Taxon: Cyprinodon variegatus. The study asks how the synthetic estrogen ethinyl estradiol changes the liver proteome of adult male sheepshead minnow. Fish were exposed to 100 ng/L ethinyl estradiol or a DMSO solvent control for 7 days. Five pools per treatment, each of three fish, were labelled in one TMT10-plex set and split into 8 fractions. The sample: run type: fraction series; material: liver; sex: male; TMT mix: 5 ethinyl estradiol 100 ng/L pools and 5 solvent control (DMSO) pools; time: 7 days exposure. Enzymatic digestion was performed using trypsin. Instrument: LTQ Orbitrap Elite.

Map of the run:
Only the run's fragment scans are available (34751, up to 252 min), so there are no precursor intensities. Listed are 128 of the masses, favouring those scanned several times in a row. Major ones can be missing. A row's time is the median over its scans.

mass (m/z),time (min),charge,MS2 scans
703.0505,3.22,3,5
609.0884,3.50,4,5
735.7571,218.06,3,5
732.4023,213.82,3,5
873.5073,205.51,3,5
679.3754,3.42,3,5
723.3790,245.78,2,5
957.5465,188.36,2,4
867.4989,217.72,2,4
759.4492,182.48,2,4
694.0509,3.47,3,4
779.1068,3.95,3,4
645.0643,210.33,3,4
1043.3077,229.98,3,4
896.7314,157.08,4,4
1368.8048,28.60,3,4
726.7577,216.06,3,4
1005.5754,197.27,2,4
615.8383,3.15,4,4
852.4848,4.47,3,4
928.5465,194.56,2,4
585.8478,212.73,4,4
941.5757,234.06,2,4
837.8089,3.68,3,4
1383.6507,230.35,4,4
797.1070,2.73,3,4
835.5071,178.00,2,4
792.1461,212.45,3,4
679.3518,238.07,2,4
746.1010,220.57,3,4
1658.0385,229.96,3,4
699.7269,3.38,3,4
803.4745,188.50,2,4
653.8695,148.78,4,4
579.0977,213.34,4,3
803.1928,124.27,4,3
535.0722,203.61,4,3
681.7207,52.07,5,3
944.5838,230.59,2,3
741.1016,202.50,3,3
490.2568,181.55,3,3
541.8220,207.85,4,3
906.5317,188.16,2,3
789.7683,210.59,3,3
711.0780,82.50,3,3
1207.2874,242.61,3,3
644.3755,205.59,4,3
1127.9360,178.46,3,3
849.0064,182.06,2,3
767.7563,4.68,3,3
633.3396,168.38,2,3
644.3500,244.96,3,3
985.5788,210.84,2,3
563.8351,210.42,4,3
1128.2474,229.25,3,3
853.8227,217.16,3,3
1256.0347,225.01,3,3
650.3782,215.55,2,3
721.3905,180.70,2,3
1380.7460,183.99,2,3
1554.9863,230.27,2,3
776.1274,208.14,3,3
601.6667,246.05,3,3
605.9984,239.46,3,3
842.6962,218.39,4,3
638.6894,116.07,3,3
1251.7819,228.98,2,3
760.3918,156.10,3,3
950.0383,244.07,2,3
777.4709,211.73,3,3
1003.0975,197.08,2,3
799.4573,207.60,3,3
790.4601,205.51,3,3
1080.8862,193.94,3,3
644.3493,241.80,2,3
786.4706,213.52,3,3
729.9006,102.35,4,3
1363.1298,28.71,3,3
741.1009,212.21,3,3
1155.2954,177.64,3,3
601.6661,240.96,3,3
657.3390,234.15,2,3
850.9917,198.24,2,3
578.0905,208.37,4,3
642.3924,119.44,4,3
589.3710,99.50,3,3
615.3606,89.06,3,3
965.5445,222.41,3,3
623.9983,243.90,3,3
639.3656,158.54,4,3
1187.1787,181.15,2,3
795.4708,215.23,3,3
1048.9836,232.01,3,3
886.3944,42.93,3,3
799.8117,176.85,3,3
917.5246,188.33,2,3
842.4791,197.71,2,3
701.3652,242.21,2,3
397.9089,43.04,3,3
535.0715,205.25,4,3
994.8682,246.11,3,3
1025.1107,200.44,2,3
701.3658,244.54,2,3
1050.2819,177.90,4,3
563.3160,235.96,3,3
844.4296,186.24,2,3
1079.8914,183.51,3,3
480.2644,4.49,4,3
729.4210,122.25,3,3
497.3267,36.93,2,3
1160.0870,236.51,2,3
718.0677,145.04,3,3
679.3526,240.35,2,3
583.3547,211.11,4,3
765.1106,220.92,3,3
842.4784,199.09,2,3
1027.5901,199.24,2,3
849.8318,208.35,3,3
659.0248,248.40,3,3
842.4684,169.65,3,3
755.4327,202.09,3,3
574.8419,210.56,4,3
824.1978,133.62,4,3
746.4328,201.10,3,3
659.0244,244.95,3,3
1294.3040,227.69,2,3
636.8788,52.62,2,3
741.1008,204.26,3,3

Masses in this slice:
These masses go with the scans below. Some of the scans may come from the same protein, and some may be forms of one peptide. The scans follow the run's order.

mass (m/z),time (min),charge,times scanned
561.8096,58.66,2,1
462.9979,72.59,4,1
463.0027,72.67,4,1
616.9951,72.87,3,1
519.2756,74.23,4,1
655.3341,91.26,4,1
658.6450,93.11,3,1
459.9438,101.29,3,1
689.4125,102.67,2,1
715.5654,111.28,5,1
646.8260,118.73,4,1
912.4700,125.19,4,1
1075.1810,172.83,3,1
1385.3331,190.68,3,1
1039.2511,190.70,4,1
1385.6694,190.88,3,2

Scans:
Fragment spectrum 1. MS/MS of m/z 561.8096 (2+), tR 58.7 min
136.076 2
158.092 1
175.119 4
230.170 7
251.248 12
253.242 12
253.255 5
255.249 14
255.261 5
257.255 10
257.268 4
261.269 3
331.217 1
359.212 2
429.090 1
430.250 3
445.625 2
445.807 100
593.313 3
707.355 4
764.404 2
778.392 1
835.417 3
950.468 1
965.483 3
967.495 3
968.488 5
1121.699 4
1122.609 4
Candidate sequences:
1) (+229.16)-EAYNAGIR: 0.90
Fragment annotation: 136.076 = imm(Y); 158.092 = y_1-NH3; 175.119 = y_1; 230.170 = intact tag; 331.217 = a_1; 359.212 = b_1; 430.250 = b_2; 593.313 = b_3; 707.355 = b_4; 764.404 = y_7; 778.392 = b_5; 835.417 = b_6; 1122.609 = prec

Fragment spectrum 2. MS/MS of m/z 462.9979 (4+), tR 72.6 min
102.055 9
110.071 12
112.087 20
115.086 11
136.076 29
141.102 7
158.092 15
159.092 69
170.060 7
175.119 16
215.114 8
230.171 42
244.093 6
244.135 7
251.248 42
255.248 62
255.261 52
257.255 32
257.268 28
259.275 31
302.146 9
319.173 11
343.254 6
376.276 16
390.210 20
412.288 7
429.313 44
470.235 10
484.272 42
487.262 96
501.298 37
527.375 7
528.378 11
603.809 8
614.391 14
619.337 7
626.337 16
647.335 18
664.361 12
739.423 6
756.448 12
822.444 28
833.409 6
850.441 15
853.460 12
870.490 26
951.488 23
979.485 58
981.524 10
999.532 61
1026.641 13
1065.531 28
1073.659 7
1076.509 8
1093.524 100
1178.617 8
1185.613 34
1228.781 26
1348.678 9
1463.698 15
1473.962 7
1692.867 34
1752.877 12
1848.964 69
Candidate sequences:
1) (+229.16)-RDYWENIRPASGR: 0.99
Fragment annotation: 102.055 = imm(E); 112.087 = imm(R-NH3); 136.076 = imm(Y); 158.092 = y_1-NH3; 159.092 = imm(W); 175.119 = y_1; 215.114 = y_2-NH3; 230.171 = intact tag; 244.093 = internal EN; 244.135 = y_5 2+; 302.146 = y_3-NH3; 319.173 = y_3; 390.210 = y_4; 470.235 = y_5-NH3; 484.272 = b_2-NH3; 487.262 = y_5; 501.298 = b_2; 603.809 = b_7 2+; 626.337 = y_6-NH3; 647.335 = b_3-NH3; 664.361 = b_3; 739.423 = y_7-NH3; 756.448 = y_7; 822.444 = a_4; 833.409 = b_4-NH3; 850.441 = b_4; 853.460 = y_8-NH3; 870.490 = y_8; 951.488 = a_5; 979.485 = b_5; 981.524 = y_9-H2O; 999.532 = y_9; 1065.531 = a_6; 1076.509 = b_6-NH3; 1093.524 = b_6; 1185.613 = y_10; 1348.678 = y_11; 1463.698 = y_12; 1848.964 = prec

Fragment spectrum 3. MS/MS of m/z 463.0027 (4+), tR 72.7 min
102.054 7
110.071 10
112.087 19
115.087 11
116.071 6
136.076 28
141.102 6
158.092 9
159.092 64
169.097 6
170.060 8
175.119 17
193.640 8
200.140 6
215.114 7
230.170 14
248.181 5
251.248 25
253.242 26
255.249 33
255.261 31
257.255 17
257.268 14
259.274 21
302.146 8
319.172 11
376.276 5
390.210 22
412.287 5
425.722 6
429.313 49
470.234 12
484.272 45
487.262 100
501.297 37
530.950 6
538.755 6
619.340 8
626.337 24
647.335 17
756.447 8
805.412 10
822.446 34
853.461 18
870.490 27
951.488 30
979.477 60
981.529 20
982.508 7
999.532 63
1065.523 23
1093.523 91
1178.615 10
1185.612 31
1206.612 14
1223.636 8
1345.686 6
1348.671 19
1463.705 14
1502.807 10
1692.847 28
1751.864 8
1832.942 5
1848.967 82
Same precursor as scan 2 and at about the same time. Shared peaks include that scan's y_4, y_5, y_7, y_8, y_9, y_10, y_11 and y_12.
Candidate sequences:
1) (+229.16)-RDYWENIRPASGR: 0.90
Fragment annotation: 102.054 = imm(E); 112.087 = imm(R-NH3); 136.076 = imm(Y); 141.102 = internal PA-CO; 158.092 = y_1-NH3; 159.092 = imm(W); 169.097 = internal PA; 175.119 = y_1; 193.640 = b_1 2+; 215.114 = y_2-NH3; 230.170 = intact tag; 302.146 = y_3-NH3; 319.172 = y_3; 390.210 = y_4; 425.722 = b_4 2+; 470.234 = y_5-NH3; 484.272 = b_2-NH3; 487.262 = y_5; 501.297 = b_2; 538.755 = b_6-NH3 2+; 626.337 = y_6-NH3; 647.335 = b_3-NH3; 756.447 = y_7; 853.461 = y_8-NH3; 870.490 = y_8; 951.488 = a_5; 979.477 = b_5; 981.529 = y_9-H2O; 982.508 = y_9-NH3; 999.532 = y_9; 1093.523 = b_6; 1178.615 = a_7; 1185.612 = y_10; 1206.612 = b_7; 1345.686 = b_8-NH3; 1348.671 = y_11; 1463.705 = y_12; 1848.967 = prec

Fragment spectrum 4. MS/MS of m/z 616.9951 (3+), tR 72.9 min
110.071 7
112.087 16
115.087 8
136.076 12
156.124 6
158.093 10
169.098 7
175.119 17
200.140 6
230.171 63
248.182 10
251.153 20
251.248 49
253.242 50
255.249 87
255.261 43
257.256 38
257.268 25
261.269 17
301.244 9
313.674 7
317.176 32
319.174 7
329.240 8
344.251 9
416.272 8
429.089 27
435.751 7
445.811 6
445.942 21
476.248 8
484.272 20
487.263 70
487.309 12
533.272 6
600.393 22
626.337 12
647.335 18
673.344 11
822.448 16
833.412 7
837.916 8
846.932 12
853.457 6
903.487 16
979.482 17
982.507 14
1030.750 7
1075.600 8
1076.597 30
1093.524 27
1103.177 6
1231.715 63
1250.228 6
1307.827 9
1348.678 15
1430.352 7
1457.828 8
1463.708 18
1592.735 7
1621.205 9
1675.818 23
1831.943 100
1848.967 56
The same neutral mass as scan 2, at another charge and at about the same time. Recurring here: that scan's b_5, b_6, y_1, y_3, y_5, y_11 and y_12.
Candidate sequences:
1) (+229.16)-RDYWENIRPASGR: 0.99
Fragment annotation: 112.087 = imm(R-NH3); 136.076 = imm(Y); 158.093 = y_1-NH3; 175.119 = y_1; 230.171 = intact tag; 251.153 = b_2 2+; 313.674 = y_6-NH3 2+; 319.174 = y_3; 435.751 = y_8 2+; 484.272 = b_2-NH3; 487.263 = y_5; 626.337 = y_6-NH3; 647.335 = b_3-NH3; 673.344 = b_8-NH3 2+; 833.412 = b_4-NH3; 853.457 = y_8-NH3; 979.482 = b_5; 982.507 = y_9-NH3; 1093.524 = b_6; 1348.678 = y_11; 1463.708 = y_12; 1848.967 = prec

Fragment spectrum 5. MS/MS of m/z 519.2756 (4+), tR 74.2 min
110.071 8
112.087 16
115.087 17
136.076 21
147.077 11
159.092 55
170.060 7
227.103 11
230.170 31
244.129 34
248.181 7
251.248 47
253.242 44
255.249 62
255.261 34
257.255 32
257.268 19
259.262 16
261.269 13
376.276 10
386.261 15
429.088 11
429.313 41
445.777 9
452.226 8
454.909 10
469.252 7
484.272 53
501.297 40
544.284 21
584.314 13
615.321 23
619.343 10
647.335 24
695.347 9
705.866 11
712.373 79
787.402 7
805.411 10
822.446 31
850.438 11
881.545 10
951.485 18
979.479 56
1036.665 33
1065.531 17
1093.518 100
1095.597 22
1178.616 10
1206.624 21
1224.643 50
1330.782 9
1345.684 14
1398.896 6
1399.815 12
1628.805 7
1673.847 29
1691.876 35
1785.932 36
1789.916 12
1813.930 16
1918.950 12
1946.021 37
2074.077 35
Relative to scan 3, the neutral mass is about 225.09 Da heavier. Recurring here: that scan's b_2, b_5 and b_6. Shifted by that mass: that scan's y_8 to 1095.597 (y_10 here), y_9 to 1224.643 (y_11 here).
Candidate sequences:
1) (+229.16)-RDYWENIRPASGRPQ: 0.99
Fragment annotation: 112.087 = imm(R-NH3); 136.076 = imm(Y); 147.077 = y_1; 159.092 = imm(W); 227.103 = y_2-NH3; 230.170 = intact tag; 244.129 = y_2; 454.909 = b_8 3+; 469.252 = internal PASGR; 484.272 = b_2-NH3; 501.297 = b_2; 544.284 = y_5; 615.321 = y_6; 647.335 = b_3-NH3; 695.347 = y_7-NH3; 705.866 = y_12 2+; 712.373 = y_7; 787.402 = y_13 2+; 822.446 = a_4; 850.438 = b_4; 951.485 = a_5; 979.479 = b_5; 1065.531 = a_6; 1093.518 = b_6; 1095.597 = y_10; 1224.643 = y_11; 1345.684 = b_8-NH3; 1813.930 = b_13-NH3; 2074.077 = prec

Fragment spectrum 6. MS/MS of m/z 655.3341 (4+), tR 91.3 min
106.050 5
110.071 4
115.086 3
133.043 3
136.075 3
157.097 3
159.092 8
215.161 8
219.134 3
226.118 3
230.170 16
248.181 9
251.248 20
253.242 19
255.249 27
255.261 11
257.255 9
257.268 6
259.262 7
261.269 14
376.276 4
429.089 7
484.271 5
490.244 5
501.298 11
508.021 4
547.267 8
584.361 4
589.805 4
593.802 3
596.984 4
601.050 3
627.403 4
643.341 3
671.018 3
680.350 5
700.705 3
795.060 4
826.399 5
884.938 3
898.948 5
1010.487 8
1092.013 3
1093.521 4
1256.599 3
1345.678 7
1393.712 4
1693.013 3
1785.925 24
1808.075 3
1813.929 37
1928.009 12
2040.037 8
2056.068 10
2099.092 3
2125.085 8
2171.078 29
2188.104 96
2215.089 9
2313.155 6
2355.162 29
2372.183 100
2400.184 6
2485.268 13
Relative to scan 5, this peptide measures about 544.23 Da heavier. Recurring here: that scan's b_2 and b_6. Shifted by that mass: scan 5's y_7 to 1256.599 (y_12 here).
Candidate sequences:
1) (+229.16)-RDYWENIRPASGRPQC(+57.02)PSLS: 0.99
Fragment annotation: 106.050 = y_1; 133.043 = imm(C(cam)); 136.075 = imm(Y); 159.092 = imm(W); 219.134 = y_2; 230.170 = intact tag; 484.271 = b_2-NH3; 490.244 = b_5 2+; 501.298 = b_2; 547.267 = b_6 2+; 643.341 = b_14 3+; 884.938 = y_16 2+; 1093.521 = b_6; 1256.599 = y_12; 1345.678 = b_8-NH3; 1813.929 = b_13-NH3; 1928.009 = b_14; 2056.068 = b_15; 2313.155 = b_17; 2372.183 = a_18; 2400.184 = b_18

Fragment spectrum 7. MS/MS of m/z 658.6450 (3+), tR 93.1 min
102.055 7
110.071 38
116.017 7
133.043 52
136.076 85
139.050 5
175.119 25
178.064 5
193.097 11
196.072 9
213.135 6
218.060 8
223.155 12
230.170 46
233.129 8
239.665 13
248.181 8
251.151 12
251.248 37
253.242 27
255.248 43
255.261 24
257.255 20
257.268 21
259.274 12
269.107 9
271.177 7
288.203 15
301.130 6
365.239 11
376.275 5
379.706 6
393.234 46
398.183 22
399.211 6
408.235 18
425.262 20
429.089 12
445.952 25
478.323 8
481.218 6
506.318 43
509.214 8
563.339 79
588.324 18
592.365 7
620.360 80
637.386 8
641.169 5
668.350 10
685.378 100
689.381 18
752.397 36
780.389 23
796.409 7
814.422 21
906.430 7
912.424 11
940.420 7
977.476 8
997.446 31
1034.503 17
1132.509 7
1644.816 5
Candidate sequences:
1) (+229.16)-YIGGC(+57.02)C(+57.02)GYEPYHIR: 0.99
Fragment annotation: 102.055 = imm(E); 110.071 = imm(H); 133.043 = imm(C(cam)); 136.076 = imm(Y); 175.119 = y_1; 213.135 = y_3 2+; 218.060 = internal GC(+57.02); 223.155 = internal HI-CO; 230.170 = intact tag; 251.151 = internal HI; 271.177 = y_2-NH3; 288.203 = y_2; 301.130 = internal YH; 365.239 = a_1; 393.234 = b_1; 398.183 = internal PYH; 408.235 = y_3-NH3; 425.262 = y_3; 478.323 = a_2; 506.318 = b_2; 563.339 = b_3; 588.324 = y_4; 592.365 = a_4; 620.360 = b_4; 668.350 = y_5-NH3; 685.378 = y_5; 752.397 = a_5; 780.389 = b_5; 796.409 = y_6-H2O; 814.422 = y_6; 912.424 = a_6; 940.420 = b_6; 977.476 = y_7; 997.446 = b_7; 1034.503 = y_8

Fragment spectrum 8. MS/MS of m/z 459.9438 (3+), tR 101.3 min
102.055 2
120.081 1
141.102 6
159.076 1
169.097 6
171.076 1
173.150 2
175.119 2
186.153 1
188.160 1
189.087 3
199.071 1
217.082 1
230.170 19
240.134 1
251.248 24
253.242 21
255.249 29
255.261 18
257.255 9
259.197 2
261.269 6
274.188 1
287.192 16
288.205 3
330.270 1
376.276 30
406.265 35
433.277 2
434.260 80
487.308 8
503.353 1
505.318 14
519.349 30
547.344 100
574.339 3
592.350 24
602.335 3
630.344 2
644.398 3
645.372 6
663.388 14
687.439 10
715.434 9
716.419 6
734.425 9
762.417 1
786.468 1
Candidate sequences:
1) (+229.16)-GFLPAASEK(+229.16): 0.99
Fragment annotation: 102.055 = imm(E); 120.081 = imm(F); 141.102 = internal PA-CO; 159.076 = internal AS; 169.097 = internal PA; 189.087 = internal SE-CO; 199.071 = internal SE-H2O; 217.082 = internal SE; 230.170 = intact tag; 240.134 = internal PAA; 259.197 = a_1; 287.192 = b_1; 376.276 = y_1; 406.265 = a_2; 434.260 = b_2; 487.308 = y_2-H2O; 505.318 = y_2; 519.349 = a_3; 547.344 = b_3; 574.339 = y_3-H2O; 592.350 = y_3; 644.398 = b_4; 645.372 = y_4-H2O; 663.388 = y_4; 687.439 = a_5; 715.434 = b_5; 716.419 = y_5-H2O; 734.425 = y_5; 786.468 = b_6

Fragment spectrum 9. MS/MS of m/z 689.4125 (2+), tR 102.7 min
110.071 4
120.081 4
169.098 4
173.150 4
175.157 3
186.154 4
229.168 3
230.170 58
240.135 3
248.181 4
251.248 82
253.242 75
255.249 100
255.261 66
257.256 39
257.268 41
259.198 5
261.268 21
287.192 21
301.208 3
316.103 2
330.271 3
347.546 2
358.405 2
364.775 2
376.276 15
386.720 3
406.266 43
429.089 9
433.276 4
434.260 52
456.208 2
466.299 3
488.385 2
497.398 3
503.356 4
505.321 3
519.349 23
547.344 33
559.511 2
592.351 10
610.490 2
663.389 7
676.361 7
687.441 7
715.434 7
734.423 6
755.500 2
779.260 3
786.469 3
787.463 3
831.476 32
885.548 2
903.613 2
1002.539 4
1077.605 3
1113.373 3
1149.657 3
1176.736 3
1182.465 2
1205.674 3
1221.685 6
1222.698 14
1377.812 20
The same neutral mass as scan 8, at another charge. Recurring here: scan 8's b_3, b_5, b_6, y_1, y_2, y_3, y_4 and y_5.
Candidate sequences:
1) (+229.16)-GFLPAASEK(+229.16): 0.99
Fragment annotation: 120.081 = imm(F); 230.170 = intact tag; 240.135 = internal PAA; 259.198 = a_1; 287.192 = b_1; 376.276 = y_1; 406.266 = a_2; 434.260 = b_2; 456.208 = internal PAASE; 505.321 = y_2; 519.349 = a_3; 547.344 = b_3; 592.351 = y_3; 663.389 = y_4; 687.441 = a_5; 715.434 = b_5; 734.423 = y_5; 786.469 = b_6; 831.476 = y_6; 1002.539 = b_8; 1377.812 = prec

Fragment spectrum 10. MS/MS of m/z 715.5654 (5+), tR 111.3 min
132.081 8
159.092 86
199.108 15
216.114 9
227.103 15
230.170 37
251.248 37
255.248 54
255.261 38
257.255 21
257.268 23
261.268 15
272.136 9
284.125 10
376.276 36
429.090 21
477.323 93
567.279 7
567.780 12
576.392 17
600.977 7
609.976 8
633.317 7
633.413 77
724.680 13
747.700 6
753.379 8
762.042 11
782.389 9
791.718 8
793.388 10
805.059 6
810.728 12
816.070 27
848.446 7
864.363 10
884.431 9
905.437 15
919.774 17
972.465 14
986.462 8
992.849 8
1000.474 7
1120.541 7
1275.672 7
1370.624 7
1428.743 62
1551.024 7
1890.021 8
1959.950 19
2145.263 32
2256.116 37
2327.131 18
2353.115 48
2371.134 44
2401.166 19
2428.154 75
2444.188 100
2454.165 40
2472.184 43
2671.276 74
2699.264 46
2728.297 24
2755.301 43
Candidate sequences:
1) RDYWENIRPASGRPQC(+57.02)PSLSTPEGWGVTK(+229.16): 0.90
Fragment annotation: 159.092 = imm(W); 230.170 = intact tag; 272.136 = b_2; 284.125 = internal PEG; 376.276 = y_1; 477.323 = y_2; 567.279 = b_8 2+; 576.392 = y_3; 633.413 = y_4; 762.042 = b_19 3+; 864.363 = b_6; 905.437 = b_15-NH3 2+; 2256.116 = y_19-NH3; 2353.115 = b_20-H2O; 2371.134 = b_20; 2444.188 = a_21; 2454.165 = b_21-H2O; 2472.184 = b_21; 2755.301 = b_24

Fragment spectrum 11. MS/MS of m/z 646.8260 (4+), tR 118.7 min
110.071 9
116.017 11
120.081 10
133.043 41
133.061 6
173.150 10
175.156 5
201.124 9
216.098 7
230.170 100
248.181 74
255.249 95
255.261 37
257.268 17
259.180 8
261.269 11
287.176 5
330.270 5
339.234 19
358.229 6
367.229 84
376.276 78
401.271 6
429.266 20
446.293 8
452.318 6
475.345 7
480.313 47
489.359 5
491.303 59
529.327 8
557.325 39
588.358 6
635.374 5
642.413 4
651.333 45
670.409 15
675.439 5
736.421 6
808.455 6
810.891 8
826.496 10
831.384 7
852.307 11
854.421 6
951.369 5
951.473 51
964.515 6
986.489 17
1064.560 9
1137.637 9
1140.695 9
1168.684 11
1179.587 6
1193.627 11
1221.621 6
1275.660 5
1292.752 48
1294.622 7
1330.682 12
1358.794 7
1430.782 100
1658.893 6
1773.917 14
Candidate sequences:
1) (+229.16)-AGAQIVGVNC(+57.02)HFDPMTC(+57.02)VK(+229.16) with a sodium ion in place of a proton (+21.982 Da) (unlocalised): 0.90
Fragment annotation: 110.071 = imm(H); 120.081 = imm(F); 133.043 = imm(C(cam)); 230.170 = intact tag; 358.229 = b_2; 376.276 = y_1; 401.271 = a_3; 429.266 = b_3; 475.345 = y_2; 529.327 = a_4; 557.325 = b_4; 635.374 = y_3; 642.413 = a_5; 670.409 = b_5; 736.421 = y_4; 810.891 = b_13 2+; 826.496 = b_7; 964.515 = y_6

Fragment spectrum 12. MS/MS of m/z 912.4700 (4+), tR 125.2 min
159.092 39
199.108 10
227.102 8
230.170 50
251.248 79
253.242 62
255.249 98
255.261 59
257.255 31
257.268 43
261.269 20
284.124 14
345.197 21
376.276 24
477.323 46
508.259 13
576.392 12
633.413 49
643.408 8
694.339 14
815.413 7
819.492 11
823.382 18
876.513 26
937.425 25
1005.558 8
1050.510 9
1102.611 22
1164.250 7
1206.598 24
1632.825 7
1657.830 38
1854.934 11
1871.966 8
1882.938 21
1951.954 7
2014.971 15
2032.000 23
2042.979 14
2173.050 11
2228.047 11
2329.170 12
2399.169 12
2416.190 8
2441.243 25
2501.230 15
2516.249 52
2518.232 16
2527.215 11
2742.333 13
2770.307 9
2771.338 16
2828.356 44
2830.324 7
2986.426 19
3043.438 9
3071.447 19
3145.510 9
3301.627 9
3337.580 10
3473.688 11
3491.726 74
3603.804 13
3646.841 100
Compared with scan 10, the neutral mass is about 73.06 Da heavier. Shared peaks include scan 10's y_1, y_2, y_3 and y_4. Shifted by that mass: that scan's b_2 to 345.197 (b_1 here), b_6 to 937.425 (b_5 here), b_24 to 2828.356 (b_23 here).
Candidate sequences:
1) (+229.16)-DYWENIRPASGRPQC(+57.02)PSLSTPEGWGVTK(+229.16): 0.99
Fragment annotation: 159.092 = imm(W); 230.170 = intact tag; 284.124 = internal PEG; 345.197 = b_1; 376.276 = y_1; 477.323 = y_2; 508.259 = b_2; 576.392 = y_3; 633.413 = y_4; 694.339 = b_3; 819.492 = y_5; 823.382 = b_4; 876.513 = y_6; 937.425 = b_5; 1005.558 = y_7; 1050.510 = b_6; 1102.611 = y_8; 1657.830 = b_12-NH3; 1882.938 = b_14-NH3; 2042.979 = b_15-NH3; 2441.243 = y_21; 2527.215 = b_20-H2O; 2771.338 = b_22; 2828.356 = b_23; 3071.447 = b_25; 3646.841 = prec

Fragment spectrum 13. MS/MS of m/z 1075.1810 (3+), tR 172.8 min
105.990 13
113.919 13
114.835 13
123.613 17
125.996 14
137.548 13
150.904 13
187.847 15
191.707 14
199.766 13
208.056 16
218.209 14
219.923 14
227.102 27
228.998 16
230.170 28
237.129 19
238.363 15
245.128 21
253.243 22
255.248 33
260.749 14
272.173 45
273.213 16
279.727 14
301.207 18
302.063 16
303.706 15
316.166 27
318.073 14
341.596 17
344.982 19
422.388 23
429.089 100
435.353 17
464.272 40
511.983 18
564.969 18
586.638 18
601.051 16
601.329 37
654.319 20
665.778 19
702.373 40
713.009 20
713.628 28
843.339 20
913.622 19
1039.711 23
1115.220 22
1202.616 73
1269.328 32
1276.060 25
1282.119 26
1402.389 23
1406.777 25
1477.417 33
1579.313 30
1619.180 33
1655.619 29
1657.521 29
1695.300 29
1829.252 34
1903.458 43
Candidate sequences:
1) (+229.16)-AYHTPDC(+57.02)NC(+57.02)QGFIDLPEFPFALEPR: 0.80
Fragment annotation: 230.170 = intact tag; 272.173 = y_2; 273.213 = a_1; 301.207 = b_1; 464.272 = b_2; 601.329 = b_3; 665.778 = b_9-H2O 2+; 702.373 = b_4; 1202.616 = y_10

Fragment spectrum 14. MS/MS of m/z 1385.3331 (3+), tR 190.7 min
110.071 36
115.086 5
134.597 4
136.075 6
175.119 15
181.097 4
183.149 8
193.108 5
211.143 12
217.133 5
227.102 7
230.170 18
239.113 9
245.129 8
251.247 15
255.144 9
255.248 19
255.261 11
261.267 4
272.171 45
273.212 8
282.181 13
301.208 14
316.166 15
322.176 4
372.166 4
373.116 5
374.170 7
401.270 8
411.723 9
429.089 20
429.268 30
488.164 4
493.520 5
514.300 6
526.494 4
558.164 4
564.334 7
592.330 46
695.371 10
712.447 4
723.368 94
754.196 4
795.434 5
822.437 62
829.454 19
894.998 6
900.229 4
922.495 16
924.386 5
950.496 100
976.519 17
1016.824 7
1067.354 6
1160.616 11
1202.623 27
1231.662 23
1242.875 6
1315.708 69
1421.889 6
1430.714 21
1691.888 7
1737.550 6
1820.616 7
Candidate sequences:
1) (+229.16)-AQYMVQPLAYHTPDC(+57.02)NC(+57.02)QGFIDLPEFPFALEPR: 0.99
Fragment annotation: 110.071 = imm(H); 136.075 = imm(Y); 175.119 = y_1; 183.149 = internal PL-CO; 211.143 = internal PL; 217.133 = internal FP-CO; 227.102 = internal PE; 230.170 = intact tag; 239.113 = internal HT; 245.129 = internal FP; 255.144 = y_2-NH3; 272.171 = y_2; 273.212 = a_1; 282.181 = internal PLA; 301.208 = b_1; 316.166 = internal PFA; 372.166 = internal AYH; 373.116 = internal PDC(+57.02); 374.170 = internal PEF; 401.270 = a_2; 429.268 = b_2; 514.300 = y_4; 564.334 = a_3; 592.330 = b_3; 695.371 = a_4; 723.368 = b_4; 822.437 = b_5; 829.454 = y_7; 922.495 = a_6; 950.496 = b_6; 976.519 = y_8; 1160.616 = b_8; 1202.623 = y_10; 1231.662 = b_9; 1315.708 = y_11; 1430.714 = y_12

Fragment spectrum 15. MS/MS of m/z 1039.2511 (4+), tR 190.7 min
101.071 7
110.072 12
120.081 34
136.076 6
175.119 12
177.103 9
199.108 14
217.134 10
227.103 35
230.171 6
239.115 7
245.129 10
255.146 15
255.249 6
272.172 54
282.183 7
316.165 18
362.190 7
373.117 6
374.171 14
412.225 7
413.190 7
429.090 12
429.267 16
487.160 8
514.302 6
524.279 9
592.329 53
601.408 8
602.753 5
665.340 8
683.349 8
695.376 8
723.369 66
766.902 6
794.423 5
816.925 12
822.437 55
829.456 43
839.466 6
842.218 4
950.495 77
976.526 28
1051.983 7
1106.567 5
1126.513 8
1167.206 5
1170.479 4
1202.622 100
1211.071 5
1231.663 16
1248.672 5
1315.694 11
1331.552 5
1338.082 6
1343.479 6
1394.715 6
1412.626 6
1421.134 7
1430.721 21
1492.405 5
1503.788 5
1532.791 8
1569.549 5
The same neutral mass as scan 14, at another charge and at about the same time. Shared peaks include that scan's y_1, y_2, y_4, y_7, y_8, y_10, y_11 and y_12.
Candidate sequences:
1) (+229.16)-AQYMVQPLAYHTPDC(+57.02)NC(+57.02)QGFIDLPEFPFALEPR: 0.99
Fragment annotation: 101.071 = imm(Q); 110.072 = imm(H); 120.081 = imm(F); 136.076 = imm(Y); 175.119 = y_1; 199.108 = internal TP; 217.134 = internal FP-CO; 227.103 = internal PE; 230.171 = intact tag; 239.115 = internal HT; 245.129 = internal FP; 255.146 = y_2-NH3; 272.172 = y_2; 282.183 = internal PLA; 316.165 = internal PFA; 373.117 = internal PDC(+57.02); 374.171 = internal PEF; 429.267 = b_2; 487.160 = internal PDC(+57.02)N; 514.302 = y_4; 592.329 = b_3; 683.349 = internal PLAYHT; 695.376 = a_4; 723.369 = b_4; 816.925 = b_12 2+; 822.437 = b_5; 829.456 = y_7; 950.495 = b_6; 976.526 = y_8; 1202.622 = y_10; 1231.663 = b_9; 1315.694 = y_11; 1430.721 = y_12

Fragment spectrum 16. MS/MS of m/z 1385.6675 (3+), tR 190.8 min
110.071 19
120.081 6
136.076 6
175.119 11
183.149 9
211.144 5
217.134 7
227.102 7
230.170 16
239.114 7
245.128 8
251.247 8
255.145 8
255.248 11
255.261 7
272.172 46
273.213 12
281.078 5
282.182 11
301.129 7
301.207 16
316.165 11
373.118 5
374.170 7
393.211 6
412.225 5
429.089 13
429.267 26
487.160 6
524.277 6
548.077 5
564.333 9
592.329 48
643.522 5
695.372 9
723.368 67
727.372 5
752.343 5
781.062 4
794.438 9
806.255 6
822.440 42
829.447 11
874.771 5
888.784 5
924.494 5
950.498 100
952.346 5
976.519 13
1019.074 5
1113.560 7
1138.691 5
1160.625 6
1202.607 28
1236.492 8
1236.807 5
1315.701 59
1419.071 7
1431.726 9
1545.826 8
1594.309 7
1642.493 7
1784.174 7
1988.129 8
Candidate sequences:
1) (+229.16)-AQYMVQPLAYHTPDC(+57.02)NC(+57.02)QGFIDLPEFPFALEPR picked at isotope +1: 0.90
Fragment annotation: 110.071 = imm(H); 120.081 = imm(F); 136.076 = imm(Y); 175.119 = y_1; 183.149 = internal PL-CO; 211.144 = internal PL; 217.134 = internal FP-CO; 227.102 = internal PE; 230.170 = intact tag; 239.114 = internal HT; 245.128 = internal FP; 255.145 = y_2-NH3; 272.172 = y_2; 273.213 = a_1; 282.182 = internal PLA; 301.129 = internal YH; 301.207 = b_1; 316.165 = internal PFA; 373.118 = internal PDC(+57.02); 374.170 = internal PEF; 429.267 = b_2; 487.160 = internal PDC(+57.02)N; 564.333 = a_3; 592.329 = b_3; 695.372 = a_4; 723.368 = b_4; 794.438 = a_5; 822.440 = b_5; 829.447 = y_7; 950.498 = b_6; 976.519 = y_8; 1160.625 = b_8; 1202.607 = y_10; 1315.701 = y_11

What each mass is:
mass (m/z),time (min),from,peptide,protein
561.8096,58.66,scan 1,(+229.16)-EAYNAGIR,Betaine--homocysteine S-methyltransferase 1-like (A0A3Q2CU16)
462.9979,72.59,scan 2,(+229.16)-RDYWENIRPASGR,Betaine--homocysteine S-methyltransferase 1-like (A0A3Q2CU16)
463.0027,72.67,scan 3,(+229.16)-RDYWENIRPASGR,Betaine--homocysteine S-methyltransferase 1-like (A0A3Q2CU16)
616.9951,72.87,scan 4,(+229.16)-RDYWENIRPASGR,Betaine--homocysteine S-methyltransferase 1-like (A0A3Q2CU16)
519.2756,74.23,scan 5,(+229.16)-RDYWENIRPASGRPQ,Betaine--homocysteine S-methyltransferase 1-like (A0A3Q2CU16)
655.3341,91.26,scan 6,(+229.16)-RDYWENIRPASGRPQC(+57.02)PSLS,Betaine--homocysteine S-methyltransferase 1-like (A0A3Q2CU16)
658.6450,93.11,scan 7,(+229.16)-YIGGC(+57.02)C(+57.02)GYEPYHIR,Betaine--homocysteine S-methyltransferase 1-like (A0A3Q2CU16)
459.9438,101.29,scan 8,(+229.16)-GFLPAASEK(+229.16),Betaine--homocysteine S-methyltransferase 1-like (A0A3Q2CU16)
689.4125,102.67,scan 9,(+229.16)-GFLPAASEK(+229.16),Betaine--homocysteine S-methyltransferase 1-like (A0A3Q2CU16)
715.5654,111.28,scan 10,RDYWENIRPASGRPQC(+57.02)PSLSTPEGWGVTK(+229.16),Betaine--homocysteine S-methyltransferase 1-like (A0A3Q2CU16)
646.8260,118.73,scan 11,(+229.16)-AGAQIVGVNC(+57.02)HFDPMTC(+57.02)VK(+229.16) with a sodium ion in place of a proton (+21.982 Da); the site is not settled,Betaine--homocysteine S-methyltransferase 1-like (A0A3Q2CU16)
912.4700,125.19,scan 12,(+229.16)-DYWENIRPASGRPQC(+57.02)PSLSTPEGWGVTK(+229.16),Betaine--homocysteine S-methyltransferase 1-like (A0A3Q2CU16)
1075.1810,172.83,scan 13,(+229.16)-AYHTPDC(+57.02)NC(+57.02)QGFIDLPEFPFALEPR (uncertain),"Betaine--homocysteine S-methyltransferase 1-like (A0A3Q2CU16), if the peptide is right"
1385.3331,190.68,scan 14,(+229.16)-AQYMVQPLAYHTPDC(+57.02)NC(+57.02)QGFIDLPEFPFALEPR,Betaine--homocysteine S-methyltransferase 1-like (A0A3Q2CU16)
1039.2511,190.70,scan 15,(+229.16)-AQYMVQPLAYHTPDC(+57.02)NC(+57.02)QGFIDLPEFPFALEPR,Betaine--homocysteine S-methyltransferase 1-like (A0A3Q2CU16)
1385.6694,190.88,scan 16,(+229.16)-AQYMVQPLAYHTPDC(+57.02)NC(+57.02)QGFIDLPEFPFALEPR picked at isotope +1,Betaine--homocysteine S-methyltransferase 1-like (A0A3Q2CU16)

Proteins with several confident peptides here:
- Scans 1, 2, 3, 4, 5, 6, 7, 8, 9, 10, 11, 12, 14, 15 and 16: 10 peptides of Betaine--homocysteine S-methyltransferase 1-like (A0A3Q2CU16). These scans cover residues 198-216, 232-264, 277-298, 309-317 and 339-367 of its 398 residues. Scan 13 may belong here too.